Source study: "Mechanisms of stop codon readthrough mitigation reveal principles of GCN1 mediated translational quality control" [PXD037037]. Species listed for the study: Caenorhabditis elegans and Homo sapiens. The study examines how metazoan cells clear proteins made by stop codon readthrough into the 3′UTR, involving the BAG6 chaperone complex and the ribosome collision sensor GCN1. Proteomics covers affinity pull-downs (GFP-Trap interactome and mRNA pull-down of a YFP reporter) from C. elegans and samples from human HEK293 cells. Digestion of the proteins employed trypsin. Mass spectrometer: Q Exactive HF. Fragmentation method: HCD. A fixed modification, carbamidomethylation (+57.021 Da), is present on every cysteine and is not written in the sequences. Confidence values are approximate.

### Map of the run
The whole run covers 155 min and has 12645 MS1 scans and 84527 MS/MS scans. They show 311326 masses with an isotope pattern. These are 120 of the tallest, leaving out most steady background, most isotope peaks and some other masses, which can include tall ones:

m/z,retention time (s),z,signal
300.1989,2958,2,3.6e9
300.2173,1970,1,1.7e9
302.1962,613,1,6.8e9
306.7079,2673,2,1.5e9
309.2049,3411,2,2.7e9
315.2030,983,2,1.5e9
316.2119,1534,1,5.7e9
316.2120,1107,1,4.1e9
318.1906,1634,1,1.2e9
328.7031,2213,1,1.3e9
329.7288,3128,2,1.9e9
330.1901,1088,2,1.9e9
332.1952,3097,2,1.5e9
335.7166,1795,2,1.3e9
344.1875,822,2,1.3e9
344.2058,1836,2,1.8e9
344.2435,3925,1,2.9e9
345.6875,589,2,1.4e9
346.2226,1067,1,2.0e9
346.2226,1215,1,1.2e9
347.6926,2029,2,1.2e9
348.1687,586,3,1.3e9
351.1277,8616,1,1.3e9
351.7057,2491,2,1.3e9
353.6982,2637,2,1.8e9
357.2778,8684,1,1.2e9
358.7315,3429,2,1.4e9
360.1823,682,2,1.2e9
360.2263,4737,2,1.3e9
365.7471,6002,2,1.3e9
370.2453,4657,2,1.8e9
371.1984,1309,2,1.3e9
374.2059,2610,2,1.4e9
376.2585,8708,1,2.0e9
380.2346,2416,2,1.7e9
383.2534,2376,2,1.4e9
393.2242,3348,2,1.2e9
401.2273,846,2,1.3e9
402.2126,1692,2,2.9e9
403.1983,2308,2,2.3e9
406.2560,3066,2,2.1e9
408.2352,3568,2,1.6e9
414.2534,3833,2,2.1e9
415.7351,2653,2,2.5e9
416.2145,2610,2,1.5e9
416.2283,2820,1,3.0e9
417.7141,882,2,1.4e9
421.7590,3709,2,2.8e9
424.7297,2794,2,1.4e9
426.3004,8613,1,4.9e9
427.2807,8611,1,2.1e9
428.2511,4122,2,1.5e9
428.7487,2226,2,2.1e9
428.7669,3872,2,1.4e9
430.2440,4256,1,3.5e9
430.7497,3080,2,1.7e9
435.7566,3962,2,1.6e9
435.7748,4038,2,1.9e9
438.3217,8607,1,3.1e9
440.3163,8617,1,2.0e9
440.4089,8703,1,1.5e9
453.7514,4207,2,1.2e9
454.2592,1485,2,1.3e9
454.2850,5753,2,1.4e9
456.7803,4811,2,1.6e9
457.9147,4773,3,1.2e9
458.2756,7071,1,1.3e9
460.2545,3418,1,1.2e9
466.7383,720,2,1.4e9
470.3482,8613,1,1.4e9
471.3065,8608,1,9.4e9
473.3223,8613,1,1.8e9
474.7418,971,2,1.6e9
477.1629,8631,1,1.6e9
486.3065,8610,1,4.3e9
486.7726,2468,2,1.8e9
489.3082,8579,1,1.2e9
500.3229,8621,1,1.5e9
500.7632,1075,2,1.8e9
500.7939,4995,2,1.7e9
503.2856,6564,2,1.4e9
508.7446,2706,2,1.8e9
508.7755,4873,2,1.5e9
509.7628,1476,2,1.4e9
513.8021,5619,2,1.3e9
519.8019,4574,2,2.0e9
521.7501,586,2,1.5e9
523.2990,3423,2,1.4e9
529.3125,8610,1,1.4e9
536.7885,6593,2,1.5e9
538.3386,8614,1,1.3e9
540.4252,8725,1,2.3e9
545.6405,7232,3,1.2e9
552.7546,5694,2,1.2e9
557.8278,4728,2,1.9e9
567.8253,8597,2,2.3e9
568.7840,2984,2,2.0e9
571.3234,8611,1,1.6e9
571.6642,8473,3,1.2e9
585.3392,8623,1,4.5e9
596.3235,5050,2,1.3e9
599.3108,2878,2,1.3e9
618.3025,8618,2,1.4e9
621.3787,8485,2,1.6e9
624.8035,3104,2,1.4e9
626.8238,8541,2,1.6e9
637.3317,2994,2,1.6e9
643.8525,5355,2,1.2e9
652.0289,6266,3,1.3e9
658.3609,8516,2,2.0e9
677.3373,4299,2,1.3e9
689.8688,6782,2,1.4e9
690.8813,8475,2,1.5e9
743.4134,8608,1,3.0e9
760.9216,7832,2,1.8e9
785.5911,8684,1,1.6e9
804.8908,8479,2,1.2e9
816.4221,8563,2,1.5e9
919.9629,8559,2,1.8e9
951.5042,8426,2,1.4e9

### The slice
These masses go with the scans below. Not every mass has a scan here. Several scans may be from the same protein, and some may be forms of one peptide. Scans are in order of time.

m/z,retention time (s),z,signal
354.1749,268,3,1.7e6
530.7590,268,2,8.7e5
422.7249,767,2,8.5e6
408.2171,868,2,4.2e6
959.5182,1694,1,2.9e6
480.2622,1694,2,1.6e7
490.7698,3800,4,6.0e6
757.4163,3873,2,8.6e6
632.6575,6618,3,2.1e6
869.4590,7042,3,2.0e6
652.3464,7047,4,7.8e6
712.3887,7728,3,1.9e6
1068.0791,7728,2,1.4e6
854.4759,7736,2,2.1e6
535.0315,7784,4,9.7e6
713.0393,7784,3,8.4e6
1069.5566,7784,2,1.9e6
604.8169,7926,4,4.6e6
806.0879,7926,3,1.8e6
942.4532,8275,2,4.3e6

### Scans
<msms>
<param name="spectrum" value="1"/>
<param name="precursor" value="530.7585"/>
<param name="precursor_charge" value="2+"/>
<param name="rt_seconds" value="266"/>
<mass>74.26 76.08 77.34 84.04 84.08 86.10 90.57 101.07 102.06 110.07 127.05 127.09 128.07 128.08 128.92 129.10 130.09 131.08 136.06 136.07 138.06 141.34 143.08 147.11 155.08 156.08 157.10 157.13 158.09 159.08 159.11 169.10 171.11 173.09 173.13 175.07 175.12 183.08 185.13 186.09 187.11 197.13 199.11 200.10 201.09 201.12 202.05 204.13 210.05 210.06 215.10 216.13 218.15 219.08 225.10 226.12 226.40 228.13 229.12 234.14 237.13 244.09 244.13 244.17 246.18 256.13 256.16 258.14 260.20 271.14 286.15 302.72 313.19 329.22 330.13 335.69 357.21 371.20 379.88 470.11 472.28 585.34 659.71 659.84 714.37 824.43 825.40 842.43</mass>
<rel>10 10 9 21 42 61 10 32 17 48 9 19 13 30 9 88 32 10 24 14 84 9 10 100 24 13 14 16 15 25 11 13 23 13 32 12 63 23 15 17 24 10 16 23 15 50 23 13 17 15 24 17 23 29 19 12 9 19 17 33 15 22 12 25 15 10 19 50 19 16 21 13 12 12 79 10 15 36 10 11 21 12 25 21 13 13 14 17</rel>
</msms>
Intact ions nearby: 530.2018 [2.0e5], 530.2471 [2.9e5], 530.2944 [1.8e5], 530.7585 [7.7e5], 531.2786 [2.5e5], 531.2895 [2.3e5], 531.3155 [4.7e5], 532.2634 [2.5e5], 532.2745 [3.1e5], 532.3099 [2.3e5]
Putative peptide: AM(+15.99)QETIHSK
Confidence in the match: 99%
Protein: a variant or close relative of Cytochrome P450 (cyp-25a3, Q1HB05)
Ion assignments:
147.11,y1
129.10,y1-H2O
86.10,imm(L/I)
110.07,imm(H)
84.08,imm(K-NH3)
371.20,y3
234.14,y2
130.09,y1-NH3
101.07,imm(Q)
219.08,b2
155.08,b2-CH4SO
84.04,imm(E-H2O)
216.13,y2-H2O
102.06,imm(E)
842.43,y7
825.40,y7-NH3
824.43,y7-H2O
714.37,y6
585.34,y5

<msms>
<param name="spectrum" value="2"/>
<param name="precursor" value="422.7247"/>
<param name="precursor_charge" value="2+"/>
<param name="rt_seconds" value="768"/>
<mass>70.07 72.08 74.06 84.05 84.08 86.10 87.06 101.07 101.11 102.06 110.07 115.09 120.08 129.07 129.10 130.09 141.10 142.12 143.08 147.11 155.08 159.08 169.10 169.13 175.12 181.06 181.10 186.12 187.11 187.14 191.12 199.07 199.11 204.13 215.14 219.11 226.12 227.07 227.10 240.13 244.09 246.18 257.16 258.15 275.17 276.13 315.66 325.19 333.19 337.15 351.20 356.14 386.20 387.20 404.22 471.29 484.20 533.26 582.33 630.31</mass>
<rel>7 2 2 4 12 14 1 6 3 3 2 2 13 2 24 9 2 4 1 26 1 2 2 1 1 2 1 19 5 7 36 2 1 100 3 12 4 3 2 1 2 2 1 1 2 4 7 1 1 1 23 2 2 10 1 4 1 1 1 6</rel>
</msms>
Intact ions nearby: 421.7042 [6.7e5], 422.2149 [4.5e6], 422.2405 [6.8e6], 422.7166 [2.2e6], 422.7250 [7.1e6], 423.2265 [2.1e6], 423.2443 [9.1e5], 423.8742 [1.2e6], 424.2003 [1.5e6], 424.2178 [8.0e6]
Putative peptide: ITPEEQK
Confidence in the match: 98%
Protein: Lipase_GDSL domain-containing protein (CELE_F36A2.9, Q8I4J6)
Ion assignments:
147.11,y1
129.10,y1-H2O
86.10,imm(L/I)
84.08,imm(K-NH3)
130.09,y1-NH3
187.14,a2
315.66,y5++
70.07,imm(P)
101.07,imm(Q)
630.31,y5
84.05,imm(E-H2O)
101.11,imm(K)
215.14,b2
102.06,imm(E)
275.17,y2
74.06,imm(T)
356.14,int PEE
386.20,y3-H2O
404.22,y3
533.26,y4
258.15,y2-NH3
257.16,y2-H2O
484.20,int PEEQ

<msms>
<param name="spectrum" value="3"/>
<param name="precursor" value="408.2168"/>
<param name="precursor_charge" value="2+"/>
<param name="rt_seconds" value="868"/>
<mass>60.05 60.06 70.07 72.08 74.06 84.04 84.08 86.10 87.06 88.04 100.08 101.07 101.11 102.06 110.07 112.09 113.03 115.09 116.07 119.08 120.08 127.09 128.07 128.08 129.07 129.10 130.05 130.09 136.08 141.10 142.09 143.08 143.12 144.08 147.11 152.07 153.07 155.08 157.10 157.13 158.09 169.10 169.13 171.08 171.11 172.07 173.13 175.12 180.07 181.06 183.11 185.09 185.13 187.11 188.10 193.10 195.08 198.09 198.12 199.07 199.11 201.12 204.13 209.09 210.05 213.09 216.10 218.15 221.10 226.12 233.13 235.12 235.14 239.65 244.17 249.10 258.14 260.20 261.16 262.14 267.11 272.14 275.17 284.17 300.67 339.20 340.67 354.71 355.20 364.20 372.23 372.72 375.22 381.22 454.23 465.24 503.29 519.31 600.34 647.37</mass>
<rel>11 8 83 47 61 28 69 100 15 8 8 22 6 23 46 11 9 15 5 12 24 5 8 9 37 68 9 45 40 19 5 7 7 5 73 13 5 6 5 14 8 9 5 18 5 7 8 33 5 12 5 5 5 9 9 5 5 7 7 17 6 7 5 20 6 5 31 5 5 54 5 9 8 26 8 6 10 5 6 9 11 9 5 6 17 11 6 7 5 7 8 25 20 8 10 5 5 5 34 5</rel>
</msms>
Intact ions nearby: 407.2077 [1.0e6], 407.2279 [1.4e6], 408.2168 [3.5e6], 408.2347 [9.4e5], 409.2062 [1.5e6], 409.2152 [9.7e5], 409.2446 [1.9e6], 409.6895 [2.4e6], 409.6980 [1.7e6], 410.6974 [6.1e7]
Putative peptide: TNPQLDK
Confidence in the match: 80%
Could also be: none of these - 20%
Protein: Golgi-specific brefeldin A-resistance guanine nucleotide exchange factor 1 homolog (gbf-1, G5EGS5), if the peptide is right
Ion assignments:
86.10,imm(L/I)
70.07,imm(P)
147.11,y1
84.08,imm(K-NH3)
129.10,y1-H2O
74.06,a1
130.09,y1-NH3
600.34,y5
216.10,b2
84.04,imm(Q-NH3)
101.07,imm(Q)
375.22,y3
300.67,y5++
199.07,b2-NH3
87.06,imm(N)
339.20,int PQL
454.23,int PQLD
188.10,a2
262.14,y2
88.04,imm(D)
198.09,b2-H2O
101.11,imm(K)
503.29,y4

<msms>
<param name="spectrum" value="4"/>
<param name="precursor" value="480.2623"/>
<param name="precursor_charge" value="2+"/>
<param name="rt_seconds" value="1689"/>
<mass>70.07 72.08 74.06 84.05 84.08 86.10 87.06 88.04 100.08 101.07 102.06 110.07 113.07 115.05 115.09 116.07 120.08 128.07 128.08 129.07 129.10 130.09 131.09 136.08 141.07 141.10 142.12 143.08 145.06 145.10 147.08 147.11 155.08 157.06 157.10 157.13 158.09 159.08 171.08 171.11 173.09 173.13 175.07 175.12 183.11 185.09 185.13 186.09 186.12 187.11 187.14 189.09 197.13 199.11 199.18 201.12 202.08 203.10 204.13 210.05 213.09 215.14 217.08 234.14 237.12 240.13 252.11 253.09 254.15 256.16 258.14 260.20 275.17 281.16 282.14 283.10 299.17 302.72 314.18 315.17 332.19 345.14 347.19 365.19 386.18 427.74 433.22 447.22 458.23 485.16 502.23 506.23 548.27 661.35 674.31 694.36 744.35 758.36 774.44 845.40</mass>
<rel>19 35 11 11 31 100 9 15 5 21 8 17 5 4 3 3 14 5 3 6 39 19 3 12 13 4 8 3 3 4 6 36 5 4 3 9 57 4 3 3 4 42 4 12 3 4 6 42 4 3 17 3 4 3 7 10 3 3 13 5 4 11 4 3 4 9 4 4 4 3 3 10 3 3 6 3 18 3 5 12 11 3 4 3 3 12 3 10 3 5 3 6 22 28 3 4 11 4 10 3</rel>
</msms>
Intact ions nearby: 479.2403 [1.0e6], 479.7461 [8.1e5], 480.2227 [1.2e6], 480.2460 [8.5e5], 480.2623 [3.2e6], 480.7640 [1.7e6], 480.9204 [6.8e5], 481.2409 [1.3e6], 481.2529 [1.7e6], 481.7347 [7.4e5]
Putative peptide: NAIITDQGK
Confidence in the match: 99%
Protein: Saccharopine dehydrogenase (aass-1, U4PFH6)
Ion assignments:
86.10,imm(L/I)
158.09,a2
186.09,b2
129.10,y1-H2O
147.11,y1
84.08,imm(K-NH3)
661.35,y6
548.27,y5
101.07,imm(Q)
130.09,y1-NH3
299.17,b3
88.04,imm(D)
204.13,y2
315.17,y3-NH3
74.06,imm(T)
332.19,y3
84.05,imm(Q-NH3)
774.44,y7
447.22,y4
87.06,a1
282.14,b3-NH3
314.18,y3-H2O
186.12,y2-H2O
345.14,int TDQ
187.11,y2-NH3
281.16,b3-H2O
458.23,int ITDQ

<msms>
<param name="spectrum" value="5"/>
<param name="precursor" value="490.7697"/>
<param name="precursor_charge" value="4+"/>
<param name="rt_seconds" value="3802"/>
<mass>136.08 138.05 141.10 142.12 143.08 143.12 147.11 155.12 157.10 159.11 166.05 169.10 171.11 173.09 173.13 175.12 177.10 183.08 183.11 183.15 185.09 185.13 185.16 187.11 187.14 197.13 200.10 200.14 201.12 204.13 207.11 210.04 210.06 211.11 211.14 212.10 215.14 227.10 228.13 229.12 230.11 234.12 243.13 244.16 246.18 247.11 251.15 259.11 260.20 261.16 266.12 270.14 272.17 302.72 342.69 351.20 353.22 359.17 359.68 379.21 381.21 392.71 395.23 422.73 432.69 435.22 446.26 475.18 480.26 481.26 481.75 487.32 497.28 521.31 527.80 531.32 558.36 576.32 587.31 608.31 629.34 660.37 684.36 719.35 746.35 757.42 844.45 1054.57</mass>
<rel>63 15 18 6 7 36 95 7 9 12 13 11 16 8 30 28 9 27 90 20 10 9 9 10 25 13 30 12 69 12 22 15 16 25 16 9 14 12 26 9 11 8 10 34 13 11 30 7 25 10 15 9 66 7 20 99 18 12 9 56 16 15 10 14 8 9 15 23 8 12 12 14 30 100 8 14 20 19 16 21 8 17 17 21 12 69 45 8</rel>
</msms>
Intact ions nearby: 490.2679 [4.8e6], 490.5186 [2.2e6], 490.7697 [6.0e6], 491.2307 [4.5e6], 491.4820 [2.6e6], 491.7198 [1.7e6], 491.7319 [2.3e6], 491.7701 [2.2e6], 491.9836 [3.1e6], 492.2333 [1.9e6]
Putative peptide: AQTQLHQPPISPEDRLK with an M+2 precursor
Confidence in the match: 99%
Protein: Copper transport protein (CELE_Y58A7A.1, D6RYD3)
Ion assignments:
147.11,y1
757.42,y6
379.21,y6++
844.45,y7
200.10,b2
183.08,b2-NH3
260.20,y2
576.32,y10++
660.37,y5
422.73,y7++
531.32,y4
200.14,y3-NH3++
395.23,int PPIS
480.26,int TQLH
527.80,y9++

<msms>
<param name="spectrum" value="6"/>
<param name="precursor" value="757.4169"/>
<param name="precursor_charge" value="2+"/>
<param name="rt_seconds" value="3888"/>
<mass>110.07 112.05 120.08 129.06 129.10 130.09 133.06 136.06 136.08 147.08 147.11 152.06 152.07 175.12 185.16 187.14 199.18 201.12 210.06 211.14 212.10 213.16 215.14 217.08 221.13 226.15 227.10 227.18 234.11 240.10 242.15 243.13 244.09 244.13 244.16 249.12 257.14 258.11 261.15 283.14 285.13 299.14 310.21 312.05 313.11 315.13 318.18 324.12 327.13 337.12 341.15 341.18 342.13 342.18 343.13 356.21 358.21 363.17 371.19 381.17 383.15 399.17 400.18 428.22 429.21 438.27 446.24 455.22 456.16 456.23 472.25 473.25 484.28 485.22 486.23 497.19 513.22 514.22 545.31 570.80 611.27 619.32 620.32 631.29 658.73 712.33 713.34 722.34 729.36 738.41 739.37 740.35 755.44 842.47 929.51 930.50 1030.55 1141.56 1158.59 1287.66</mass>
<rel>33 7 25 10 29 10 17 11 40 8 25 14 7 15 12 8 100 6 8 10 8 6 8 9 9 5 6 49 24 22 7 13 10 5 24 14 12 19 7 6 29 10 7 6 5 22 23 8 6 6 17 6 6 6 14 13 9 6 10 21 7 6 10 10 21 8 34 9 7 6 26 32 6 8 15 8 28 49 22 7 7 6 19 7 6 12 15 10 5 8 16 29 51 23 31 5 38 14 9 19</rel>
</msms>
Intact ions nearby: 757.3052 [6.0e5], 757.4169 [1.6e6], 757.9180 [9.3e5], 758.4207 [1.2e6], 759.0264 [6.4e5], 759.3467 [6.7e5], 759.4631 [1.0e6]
Putative peptide: IIEQTSSPLVQGNK
Confidence in the match: 99%
Protein: FErroChelatase-Like (fecl-1, G5EBW5)
Ion assignments:
199.18,a2
755.44,y7
227.18,b2
1030.55,y10
446.24,y4
929.51,y9
129.10,y1-H2O
147.11,y1
842.47,y8
318.18,y3
545.31,y5
429.21,y4-NH3
1287.66,y12
1141.56,y11-NH3
356.21,b3
428.22,y4-H2O
130.09,y1-NH3
371.19,int IEQ
1158.59,y11
738.41,y7-NH3
570.80,y11-H2O++
310.21,int PLV
261.15,y2
484.28,b4
244.13,y2-NH3

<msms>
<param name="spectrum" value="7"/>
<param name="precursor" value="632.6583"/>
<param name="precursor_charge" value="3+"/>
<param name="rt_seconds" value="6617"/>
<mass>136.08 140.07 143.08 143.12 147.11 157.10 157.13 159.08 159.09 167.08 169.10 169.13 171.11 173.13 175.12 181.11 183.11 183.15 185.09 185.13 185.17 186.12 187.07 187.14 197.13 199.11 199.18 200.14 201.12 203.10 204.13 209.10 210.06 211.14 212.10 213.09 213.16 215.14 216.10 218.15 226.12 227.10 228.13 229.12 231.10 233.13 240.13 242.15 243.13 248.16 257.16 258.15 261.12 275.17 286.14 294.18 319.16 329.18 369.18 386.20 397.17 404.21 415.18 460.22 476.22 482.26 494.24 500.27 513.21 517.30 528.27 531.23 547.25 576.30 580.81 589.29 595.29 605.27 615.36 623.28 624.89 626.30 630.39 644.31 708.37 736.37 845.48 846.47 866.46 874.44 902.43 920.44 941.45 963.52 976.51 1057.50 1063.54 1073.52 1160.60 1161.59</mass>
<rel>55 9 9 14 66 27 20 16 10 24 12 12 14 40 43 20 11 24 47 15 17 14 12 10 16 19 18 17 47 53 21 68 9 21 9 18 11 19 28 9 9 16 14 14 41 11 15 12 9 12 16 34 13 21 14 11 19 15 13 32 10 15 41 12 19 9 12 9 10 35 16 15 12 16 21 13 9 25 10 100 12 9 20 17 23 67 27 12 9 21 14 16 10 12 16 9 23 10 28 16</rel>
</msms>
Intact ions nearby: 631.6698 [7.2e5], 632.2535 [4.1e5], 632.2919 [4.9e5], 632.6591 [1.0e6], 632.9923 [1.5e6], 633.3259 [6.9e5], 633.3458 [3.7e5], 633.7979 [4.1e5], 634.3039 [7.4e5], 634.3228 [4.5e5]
Putative peptide: HAPSTELPSMSQIIEQK
Confidence in the match: 99%
Protein: Golgi-specific brefeldin A-resistance guanine nucleotide exchange factor 1 homolog (gbf-1, G5EGS5)
Ion assignments:
623.28,b6
209.10,b2
736.37,b7
147.11,y1
415.18,int PSTE
517.30,y4
258.15,y2-NH3
386.20,y3-H2O
1160.60,y10
845.48,y7
605.27,b6-H2O
1063.54,y9
708.37,a7
275.17,y2
580.81,y10++
630.39,y5
181.11,a2
476.22,b5-H2O
644.31,int PSMSQI
976.51,y8
528.27,int PSTEL
257.16,y2-H2O
920.44,b9
404.21,y3
329.18,int SQI
531.23,int PSMSQ
286.14,int PST
902.43,b9-H2O
494.24,b5
460.22,int MSQI
500.27,y4-NH3
595.29,a6

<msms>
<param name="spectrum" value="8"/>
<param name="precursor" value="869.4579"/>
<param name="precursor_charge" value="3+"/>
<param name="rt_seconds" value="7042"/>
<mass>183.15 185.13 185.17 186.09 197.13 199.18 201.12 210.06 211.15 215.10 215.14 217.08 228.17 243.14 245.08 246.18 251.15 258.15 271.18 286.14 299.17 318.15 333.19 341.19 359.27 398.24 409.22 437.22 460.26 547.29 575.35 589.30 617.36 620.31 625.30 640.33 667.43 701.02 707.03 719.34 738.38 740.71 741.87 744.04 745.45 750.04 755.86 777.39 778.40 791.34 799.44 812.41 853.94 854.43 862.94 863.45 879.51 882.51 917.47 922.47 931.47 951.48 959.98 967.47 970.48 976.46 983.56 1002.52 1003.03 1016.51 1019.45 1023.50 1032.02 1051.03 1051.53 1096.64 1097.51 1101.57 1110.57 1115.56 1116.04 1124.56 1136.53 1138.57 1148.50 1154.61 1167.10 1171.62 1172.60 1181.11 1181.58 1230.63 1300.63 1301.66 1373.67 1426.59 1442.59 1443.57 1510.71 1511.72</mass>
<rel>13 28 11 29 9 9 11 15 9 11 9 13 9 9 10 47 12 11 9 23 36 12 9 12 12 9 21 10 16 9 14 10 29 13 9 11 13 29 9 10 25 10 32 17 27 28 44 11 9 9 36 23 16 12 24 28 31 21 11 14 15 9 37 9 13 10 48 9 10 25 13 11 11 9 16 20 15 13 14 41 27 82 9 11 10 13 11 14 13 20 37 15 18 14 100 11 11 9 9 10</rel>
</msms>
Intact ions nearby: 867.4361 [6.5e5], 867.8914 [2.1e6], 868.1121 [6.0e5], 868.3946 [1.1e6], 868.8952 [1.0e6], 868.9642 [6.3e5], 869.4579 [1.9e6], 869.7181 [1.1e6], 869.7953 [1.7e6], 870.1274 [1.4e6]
Putative peptide: NALVLRPDYESDHLTHGISEIVK
Confidence in the match: 99%
Protein: FErroChelatase-Like (fecl-1, G5EBW5)
Ion assignments:
1373.67,b12
1124.56,b20++
983.56,y9
246.18,y2
755.86,b13++
1115.56,b20-H2O++
959.98,b17++
299.17,b3
879.51,b8
617.36,y11++
186.09,b2
185.13,int AL
863.45,prec-H2O+++
1116.04,b20-NH3++
745.45,y7
1016.51,b18++
862.94,b15++
812.41,b14++
882.51,y8
409.22,int LTHG
1096.64,y10
1181.11,b21++
1051.53,b19-NH3++
853.94,b15-H2O++
1230.63,b22++
931.47,b16++
1171.62,b10
922.47,b16-H2O++
575.35,y5
217.08,int ES
1172.60,b21-NH3++
667.43,b6
970.48,y17++
1154.61,y20++
359.27,y3
251.15,int HL
854.43,b15-NH3++
201.12,int IS
258.15,int GIS
1511.72,b13 isotope
398.24,b4
243.14,int EI
228.17,y2-H2O
215.14,int LT
1051.03,b19-H2O++
1510.71,b13
271.18,a3
197.13,int LT-H2O
951.48,b17-NH3++

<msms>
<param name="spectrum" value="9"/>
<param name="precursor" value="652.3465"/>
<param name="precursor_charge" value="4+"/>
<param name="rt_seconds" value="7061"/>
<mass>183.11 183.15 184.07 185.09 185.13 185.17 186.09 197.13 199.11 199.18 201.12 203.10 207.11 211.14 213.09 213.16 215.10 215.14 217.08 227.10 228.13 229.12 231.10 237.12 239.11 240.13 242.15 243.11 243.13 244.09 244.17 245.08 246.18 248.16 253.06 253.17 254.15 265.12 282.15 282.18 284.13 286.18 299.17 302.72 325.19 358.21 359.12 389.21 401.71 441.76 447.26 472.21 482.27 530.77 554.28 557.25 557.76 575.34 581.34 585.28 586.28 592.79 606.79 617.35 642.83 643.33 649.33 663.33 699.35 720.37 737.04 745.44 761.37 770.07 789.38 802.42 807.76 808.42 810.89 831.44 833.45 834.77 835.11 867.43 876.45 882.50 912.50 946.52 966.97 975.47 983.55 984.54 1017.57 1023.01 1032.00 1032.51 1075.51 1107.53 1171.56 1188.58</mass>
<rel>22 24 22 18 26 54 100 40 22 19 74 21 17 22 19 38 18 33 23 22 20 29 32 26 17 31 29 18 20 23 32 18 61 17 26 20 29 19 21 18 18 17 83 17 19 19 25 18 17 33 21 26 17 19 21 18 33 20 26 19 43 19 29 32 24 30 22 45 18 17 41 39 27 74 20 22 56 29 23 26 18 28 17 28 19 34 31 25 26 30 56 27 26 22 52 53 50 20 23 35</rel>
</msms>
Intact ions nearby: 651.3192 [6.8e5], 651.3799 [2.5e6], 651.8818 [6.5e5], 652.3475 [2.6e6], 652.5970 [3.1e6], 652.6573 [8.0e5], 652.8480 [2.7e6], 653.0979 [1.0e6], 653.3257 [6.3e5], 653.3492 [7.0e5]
The same neutral mass as scan 8, at another charge and at about the same time. Recurring here: scan 8's b2, b3, y2, y5, y7, y8, y9 and y11++.
Putative peptide: NALVLRPDYESDHLTHGISEIVK
Confidence in the match: 99%
Protein: FErroChelatase-Like (fecl-1, G5EBW5)
Ion assignments:
186.09,b2
299.17,b3
770.07,y20+++
246.18,y2
807.76,y21+++
983.55,y9
737.04,y19+++
745.44,y7
882.50,y8
441.76,y8++
617.35,y11++
831.44,y22+++
282.15,b3-NH3
575.34,y5
699.35,y18+++
482.27,int LRPD

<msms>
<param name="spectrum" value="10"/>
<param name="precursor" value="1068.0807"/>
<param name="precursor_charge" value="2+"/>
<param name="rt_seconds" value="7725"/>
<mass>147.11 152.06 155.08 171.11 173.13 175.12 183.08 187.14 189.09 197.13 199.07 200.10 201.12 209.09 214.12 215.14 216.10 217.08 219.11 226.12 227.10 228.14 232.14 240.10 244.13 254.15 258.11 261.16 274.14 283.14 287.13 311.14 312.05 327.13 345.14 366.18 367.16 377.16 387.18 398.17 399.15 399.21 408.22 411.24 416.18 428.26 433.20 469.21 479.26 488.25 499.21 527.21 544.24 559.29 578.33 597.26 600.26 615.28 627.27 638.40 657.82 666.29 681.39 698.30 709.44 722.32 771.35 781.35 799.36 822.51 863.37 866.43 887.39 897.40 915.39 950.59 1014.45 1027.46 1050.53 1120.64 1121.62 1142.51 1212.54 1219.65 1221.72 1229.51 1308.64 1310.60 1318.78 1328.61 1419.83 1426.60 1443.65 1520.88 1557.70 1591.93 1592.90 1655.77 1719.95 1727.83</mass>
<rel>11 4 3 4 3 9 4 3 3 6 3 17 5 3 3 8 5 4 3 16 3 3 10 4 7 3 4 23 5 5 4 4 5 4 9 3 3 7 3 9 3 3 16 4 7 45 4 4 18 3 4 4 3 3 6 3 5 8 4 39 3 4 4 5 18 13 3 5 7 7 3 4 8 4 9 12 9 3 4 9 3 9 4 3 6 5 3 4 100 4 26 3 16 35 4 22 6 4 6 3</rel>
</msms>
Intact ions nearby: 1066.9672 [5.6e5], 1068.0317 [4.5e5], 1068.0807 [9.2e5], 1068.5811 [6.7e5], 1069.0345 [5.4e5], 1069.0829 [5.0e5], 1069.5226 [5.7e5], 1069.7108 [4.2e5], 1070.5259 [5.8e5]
Putative peptide: AQSEQATTPTGIQLAPIPVGR
Confidence in the match: 99%
Protein: Lipase_GDSL domain-containing protein (CELE_F36A2.9, Q8I4J6)
Ion assignments:
1318.78,y13
428.26,y4
638.40,y6
1520.88,y15
1419.83,y14
1591.93,y16
709.44,y7
200.10,b2
950.59,y9
232.14,y2
398.17,b4-H2O
345.14,int QSE
175.12,y1
615.28,b6
416.18,b4
799.36,b8-H2O
822.51,y8
1221.72,y12
1719.95,y17
197.13,int PV
216.10,int QS
698.30,b7-H2O
274.14,int ATT
217.08,int SE
527.21,b5-NH3
327.13,int QSE-H2O
240.10,int EQ-H2O
171.11,int GI
183.08,b2-NH3
258.11,int EQ
411.24,y4-NH3
287.13,b3
897.40,b9-NH3
597.26,b6-H2O
199.07,int SE-H2O
399.15,b4-NH3
254.15,int PVG
189.09,int SE-CO
544.24,b5

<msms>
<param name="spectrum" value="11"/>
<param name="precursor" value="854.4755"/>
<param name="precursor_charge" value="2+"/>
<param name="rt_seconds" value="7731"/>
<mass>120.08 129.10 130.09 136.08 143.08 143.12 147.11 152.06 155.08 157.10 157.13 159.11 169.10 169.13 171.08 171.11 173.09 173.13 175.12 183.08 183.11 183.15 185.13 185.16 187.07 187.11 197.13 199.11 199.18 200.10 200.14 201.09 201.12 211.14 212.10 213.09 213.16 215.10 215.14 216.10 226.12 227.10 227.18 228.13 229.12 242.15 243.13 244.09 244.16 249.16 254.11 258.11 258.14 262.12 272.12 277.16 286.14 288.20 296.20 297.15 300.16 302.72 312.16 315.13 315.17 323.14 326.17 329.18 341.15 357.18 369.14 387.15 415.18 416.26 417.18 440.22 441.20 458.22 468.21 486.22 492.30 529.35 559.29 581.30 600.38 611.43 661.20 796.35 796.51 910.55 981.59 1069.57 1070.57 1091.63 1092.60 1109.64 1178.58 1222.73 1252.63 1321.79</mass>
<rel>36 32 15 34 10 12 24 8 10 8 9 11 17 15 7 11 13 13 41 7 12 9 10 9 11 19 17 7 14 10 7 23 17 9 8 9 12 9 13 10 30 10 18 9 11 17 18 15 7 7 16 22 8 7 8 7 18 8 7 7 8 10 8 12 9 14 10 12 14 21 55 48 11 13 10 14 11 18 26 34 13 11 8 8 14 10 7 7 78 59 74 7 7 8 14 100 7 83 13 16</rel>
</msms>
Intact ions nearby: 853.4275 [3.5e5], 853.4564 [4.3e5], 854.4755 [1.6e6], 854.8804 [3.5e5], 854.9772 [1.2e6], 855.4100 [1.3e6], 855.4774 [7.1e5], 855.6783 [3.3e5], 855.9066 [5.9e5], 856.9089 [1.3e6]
Putative peptide: EAADVIQANPVALQLR
Confidence in the match: 99%
Protein: Protein unc-1 (unc-1, Q21190)
Ion assignments:
1109.64,y10
1222.73,y11
796.51,y7
981.59,y9
910.55,y8
369.14,b4-H2O
387.15,b4
175.12,y1
486.22,b5
468.21,b5-H2O
201.09,b2
258.11,int AAD
357.18,int AADV
187.11,int DV-CO
286.14,int ADV
458.22,a5
197.13,int PV
242.15,int IQ
254.11,b3-H2O
1321.79,y12
169.13,int PV-CO
600.38,y5
416.26,y3
173.09,a2
213.16,int VI
143.12,int VA-CO
529.35,y4
187.07,int AD
171.11,int VA
143.08,int AA
200.10,int QA
185.13,int AL
215.10,int DV
157.13,int AL-CO
185.16,int VI-CO
581.30,b6-H2O
288.20,y2
272.12,b3
212.10,int NP
183.08,b2-H2O

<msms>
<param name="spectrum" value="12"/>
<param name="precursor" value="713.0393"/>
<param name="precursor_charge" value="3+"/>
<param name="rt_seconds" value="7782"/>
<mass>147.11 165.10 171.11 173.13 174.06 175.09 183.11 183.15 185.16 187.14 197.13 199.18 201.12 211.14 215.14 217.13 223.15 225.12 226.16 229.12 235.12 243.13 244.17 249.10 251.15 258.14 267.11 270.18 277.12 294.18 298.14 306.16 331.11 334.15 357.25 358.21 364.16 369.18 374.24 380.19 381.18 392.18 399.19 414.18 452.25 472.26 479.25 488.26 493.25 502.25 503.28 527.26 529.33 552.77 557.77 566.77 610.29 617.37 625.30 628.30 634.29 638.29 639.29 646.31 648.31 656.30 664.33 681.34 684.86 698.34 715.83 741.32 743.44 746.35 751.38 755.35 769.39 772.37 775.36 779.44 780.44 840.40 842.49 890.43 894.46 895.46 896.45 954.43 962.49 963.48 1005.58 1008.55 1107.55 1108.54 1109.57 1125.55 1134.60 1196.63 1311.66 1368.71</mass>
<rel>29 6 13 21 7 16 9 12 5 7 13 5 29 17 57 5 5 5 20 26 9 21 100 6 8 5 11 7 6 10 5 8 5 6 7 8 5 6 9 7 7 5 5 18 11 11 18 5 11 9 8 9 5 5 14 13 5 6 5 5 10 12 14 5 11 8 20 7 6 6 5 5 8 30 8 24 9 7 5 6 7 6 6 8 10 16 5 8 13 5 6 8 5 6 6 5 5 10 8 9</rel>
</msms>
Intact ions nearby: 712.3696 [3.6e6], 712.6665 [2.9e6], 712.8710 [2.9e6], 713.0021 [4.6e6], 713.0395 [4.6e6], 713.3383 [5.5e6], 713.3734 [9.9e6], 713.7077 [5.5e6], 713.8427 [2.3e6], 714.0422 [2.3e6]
Putative peptide: ELFEHLPHEYVDVATLPK
Confidence in the match: 99%
Protein: Saccharopine dehydrogenase (aass-1, U4PFH6)
Ion assignments:
244.17,y2
215.14,a2
746.35,b12-H2O++
147.11,y1
755.35,b12++
243.13,b2
226.16,y2-H2O
414.18,int FEH
211.14,int LP
557.77,b9-H2O++
639.29,b10-H2O++
171.11,int VA
566.77,b9++
638.29,b5-H2O
183.15,int LP-CO
267.11,int EH
648.31,b10++
493.25,b8-H2O++
502.25,b8++
769.39,b6
1368.71,y12
527.26,int LFEH
235.12,int PH
656.30,b5
751.38,b6-H2O
503.28,y9++
251.15,int HL
380.19,int EHL
357.25,y3
684.86,y12++
277.12,int FE
249.10,int EH-H2O
840.40,b14++
842.49,y8
1134.60,y10
392.18,int EYV
223.15,int HL-CO
741.32,int PHEYVD
364.16,int PHE
225.12,b2-H2O
529.33,y5

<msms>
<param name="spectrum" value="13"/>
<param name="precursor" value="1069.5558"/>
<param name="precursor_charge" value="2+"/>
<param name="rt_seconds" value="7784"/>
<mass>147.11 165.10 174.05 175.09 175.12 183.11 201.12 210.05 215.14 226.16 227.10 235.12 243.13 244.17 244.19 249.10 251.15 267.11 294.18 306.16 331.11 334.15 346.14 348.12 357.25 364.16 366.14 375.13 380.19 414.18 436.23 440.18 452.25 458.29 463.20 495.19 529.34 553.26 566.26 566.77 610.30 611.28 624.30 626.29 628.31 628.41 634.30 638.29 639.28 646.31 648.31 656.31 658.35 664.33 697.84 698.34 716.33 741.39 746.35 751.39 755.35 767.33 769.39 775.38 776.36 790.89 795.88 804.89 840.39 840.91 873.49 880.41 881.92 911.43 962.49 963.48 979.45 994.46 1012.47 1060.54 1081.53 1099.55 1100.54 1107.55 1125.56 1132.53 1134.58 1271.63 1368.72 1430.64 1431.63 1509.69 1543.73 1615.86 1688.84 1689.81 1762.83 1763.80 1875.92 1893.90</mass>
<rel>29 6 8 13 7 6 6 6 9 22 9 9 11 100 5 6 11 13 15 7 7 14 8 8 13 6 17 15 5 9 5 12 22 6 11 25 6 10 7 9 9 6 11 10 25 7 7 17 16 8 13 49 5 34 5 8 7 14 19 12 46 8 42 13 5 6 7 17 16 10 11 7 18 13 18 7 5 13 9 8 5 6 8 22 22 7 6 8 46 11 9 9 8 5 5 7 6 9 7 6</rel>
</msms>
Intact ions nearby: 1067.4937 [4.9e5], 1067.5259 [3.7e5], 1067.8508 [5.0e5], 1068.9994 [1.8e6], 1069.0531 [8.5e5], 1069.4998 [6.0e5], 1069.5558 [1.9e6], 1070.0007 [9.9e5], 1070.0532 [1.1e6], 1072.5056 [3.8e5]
Putative peptide: ELFEHLPHEYVDVATLPK with an M+1 precursor
Confidence in the match: 99%
Protein: Saccharopine dehydrogenase (aass-1, U4PFH6)
Ion assignments:
244.17,y2
656.31,b5
1368.72,y12
755.35,b12++
769.39,b6
147.11,y1
628.31,a5
226.16,y2-H2O
746.35,b12-H2O++
881.92,b15-H2O++
638.29,b5-H2O
804.89,b13++
741.39,a6
648.31,b10++
267.11,int EH
357.25,y3
751.39,b6-H2O
243.13,b2
251.15,int HL
626.29,int PHEYV
215.14,a2
235.12,int PH
1509.69,b12
414.18,int FEH
566.77,b9++
1060.54,prec-NH3++
698.34,b11++ isotope
628.41,y6
795.88,b13-H2O++
1132.53,b9
1875.92,b16-H2O
458.29,y4
249.10,int EH-H2O
529.34,y5
1762.83,b15-H2O
364.16,int PHE
380.19,int EHL
697.84,b11++

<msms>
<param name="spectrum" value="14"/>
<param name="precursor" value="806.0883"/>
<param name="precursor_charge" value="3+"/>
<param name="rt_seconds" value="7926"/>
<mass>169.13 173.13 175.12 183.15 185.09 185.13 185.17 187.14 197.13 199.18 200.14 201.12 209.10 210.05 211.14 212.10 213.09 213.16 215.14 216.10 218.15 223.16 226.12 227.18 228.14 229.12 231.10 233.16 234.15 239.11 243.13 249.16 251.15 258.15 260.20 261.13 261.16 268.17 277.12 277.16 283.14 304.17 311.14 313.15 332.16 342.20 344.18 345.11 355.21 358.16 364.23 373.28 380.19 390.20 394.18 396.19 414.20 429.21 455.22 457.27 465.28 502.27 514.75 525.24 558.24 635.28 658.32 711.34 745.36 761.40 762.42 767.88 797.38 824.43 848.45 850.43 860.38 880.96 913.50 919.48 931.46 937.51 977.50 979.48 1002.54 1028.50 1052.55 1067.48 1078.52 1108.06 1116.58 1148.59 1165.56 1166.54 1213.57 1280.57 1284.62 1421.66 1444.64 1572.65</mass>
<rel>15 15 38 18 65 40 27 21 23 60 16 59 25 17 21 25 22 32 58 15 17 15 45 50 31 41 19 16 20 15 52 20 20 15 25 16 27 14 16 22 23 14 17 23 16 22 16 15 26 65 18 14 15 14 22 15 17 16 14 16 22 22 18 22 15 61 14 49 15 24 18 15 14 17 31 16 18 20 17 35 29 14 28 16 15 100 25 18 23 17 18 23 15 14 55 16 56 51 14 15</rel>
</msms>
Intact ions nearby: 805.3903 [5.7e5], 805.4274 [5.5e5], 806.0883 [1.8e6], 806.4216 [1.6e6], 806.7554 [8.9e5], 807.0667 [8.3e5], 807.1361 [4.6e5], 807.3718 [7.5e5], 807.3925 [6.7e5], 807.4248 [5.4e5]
Putative peptide: SPQTEIILLHAGQPWNEFHAK
Confidence in the match: 99%
Protein: FErroChelatase-Like (fecl-1, G5EBW5)
Ion assignments:
1028.50,y8
185.09,b2
201.12,y2-NH3
1284.62,y11
1213.57,y10
243.13,y4-NH3++
1421.66,y12
711.34,y12++
355.21,y3
1052.55,y18++
313.15,b3
502.27,y4
525.24,b5-H2O
880.96,y15++
364.23,int LLH
1116.58,y19++
514.75,y8++
414.20,b4
218.15,y2
1108.06,y19-NH3++
824.43,y14++
200.14,y2-H2O
457.27,int TEII
344.18,int TEI
745.36,y6
396.19,b4-H2O
767.88,y13++
937.51,y16++

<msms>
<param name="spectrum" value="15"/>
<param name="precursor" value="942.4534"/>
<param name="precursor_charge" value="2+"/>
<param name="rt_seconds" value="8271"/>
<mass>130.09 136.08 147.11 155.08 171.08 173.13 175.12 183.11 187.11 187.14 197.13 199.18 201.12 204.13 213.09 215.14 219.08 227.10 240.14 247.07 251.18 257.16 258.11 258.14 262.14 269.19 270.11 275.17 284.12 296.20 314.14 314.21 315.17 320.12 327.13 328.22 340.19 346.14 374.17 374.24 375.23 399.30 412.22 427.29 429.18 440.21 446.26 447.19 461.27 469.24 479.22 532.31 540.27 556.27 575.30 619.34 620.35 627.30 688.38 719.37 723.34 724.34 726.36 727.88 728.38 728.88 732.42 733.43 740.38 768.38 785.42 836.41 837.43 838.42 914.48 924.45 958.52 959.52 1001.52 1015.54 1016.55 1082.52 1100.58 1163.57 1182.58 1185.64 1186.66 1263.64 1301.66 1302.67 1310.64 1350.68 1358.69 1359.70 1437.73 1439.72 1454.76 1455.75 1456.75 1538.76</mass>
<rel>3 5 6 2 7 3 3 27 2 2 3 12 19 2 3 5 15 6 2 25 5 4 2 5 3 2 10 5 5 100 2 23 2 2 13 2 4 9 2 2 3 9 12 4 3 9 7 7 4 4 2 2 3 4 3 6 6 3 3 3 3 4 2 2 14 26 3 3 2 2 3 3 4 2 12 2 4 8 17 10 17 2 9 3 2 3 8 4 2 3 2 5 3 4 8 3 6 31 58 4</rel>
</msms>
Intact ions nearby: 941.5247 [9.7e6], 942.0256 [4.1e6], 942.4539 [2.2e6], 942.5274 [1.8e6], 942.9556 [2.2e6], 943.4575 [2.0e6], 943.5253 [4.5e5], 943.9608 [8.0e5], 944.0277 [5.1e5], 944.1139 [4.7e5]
Putative peptide: DMVTSSYVSPELEALDK
Confidence in the match: 99%
Protein: Saccharopine dehydrogenase (aass-1, U4PFH6)
Ion assignments:
247.07,b2
1001.52,y9
219.08,a2
914.48,y8
346.14,b3
1100.58,y10
446.26,y4
447.19,b4
147.11,y1
136.08,imm(Y)
1350.68,y12
1263.64,y11
340.19,int PEL
1538.76,y14
130.09,y1-NH3
262.14,y2
540.27,int PELEA
429.18,b4-H2O
688.38,y6
575.30,y5
719.37,y13++
375.23,y3
Looks chimeric with: VTLIPGDGIGPEISASVQK/2 at m/z 941.02, with b2 201.12, y2 275.17, b3 314.21, y3 374.24, b4 427.29, y4 461.27, y5 532.31, y6 619.34, y7 732.42, y9 958.52, y10 1015.54

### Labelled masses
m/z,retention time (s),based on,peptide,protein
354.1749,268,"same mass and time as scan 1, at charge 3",AM(+15.99)QETIHSK,a variant or close relative of cyp-25a3
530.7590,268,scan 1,AM(+15.99)QETIHSK,a variant or close relative of cyp-25a3
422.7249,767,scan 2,ITPEEQK,Lipase_GDSL domain-containing protein (Q8I4J6)
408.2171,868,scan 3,TNPQLDK (uncertain),"gbf-1, if the peptide is right"
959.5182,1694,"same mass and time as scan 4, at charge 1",NAIITDQGK,aass-1
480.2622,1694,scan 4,NAIITDQGK,aass-1
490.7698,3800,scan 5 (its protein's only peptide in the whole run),AQTQLHQPPISPEDRLK with an M+2 precursor,Copper transport protein (D6RYD3) (rests on one peptide)
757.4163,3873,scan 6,IIEQTSSPLVQGNK,fecl-1
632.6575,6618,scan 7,HAPSTELPSMSQIIEQK,gbf-1
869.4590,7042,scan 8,NALVLRPDYESDHLTHGISEIVK,fecl-1
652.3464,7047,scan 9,NALVLRPDYESDHLTHGISEIVK,fecl-1
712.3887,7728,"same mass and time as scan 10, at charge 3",AQSEQATTPTGIQLAPIPVGR,Lipase_GDSL domain-containing protein (Q8I4J6)
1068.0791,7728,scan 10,AQSEQATTPTGIQLAPIPVGR,Lipase_GDSL domain-containing protein (Q8I4J6)
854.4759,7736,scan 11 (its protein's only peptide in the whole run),EAADVIQANPVALQLR,unc-1 (rests on one peptide)
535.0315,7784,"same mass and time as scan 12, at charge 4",ELFEHLPHEYVDVATLPK,aass-1
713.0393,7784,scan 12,ELFEHLPHEYVDVATLPK,aass-1
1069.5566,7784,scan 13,ELFEHLPHEYVDVATLPK with an M+1 precursor,aass-1
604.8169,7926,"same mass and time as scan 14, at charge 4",SPQTEIILLHAGQPWNEFHAK,fecl-1
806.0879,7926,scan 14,SPQTEIILLHAGQPWNEFHAK,fecl-1
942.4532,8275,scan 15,DMVTSSYVSPELEALDK,aass-1

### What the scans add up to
- Scans 2 and 10: 2 peptides of Lipase_GDSL domain-containing protein (CELE_F36A2.9, Q8I4J6). These scans cover residues 62-68 and 530-550 of its 565 residues.
- Scans 4, 12, 13 and 15: 3 peptides of Saccharopine dehydrogenase (aass-1, U4PFH6). These scans cover residues 239-256, 469-477 and 600-616 of its 952 residues.
- Scans 6, 8, 9 and 14: 3 peptides of FErroChelatase-Like (fecl-1, G5EBW5). These scans cover residues 27-47, 170-183 and 324-346 of its 374 residues.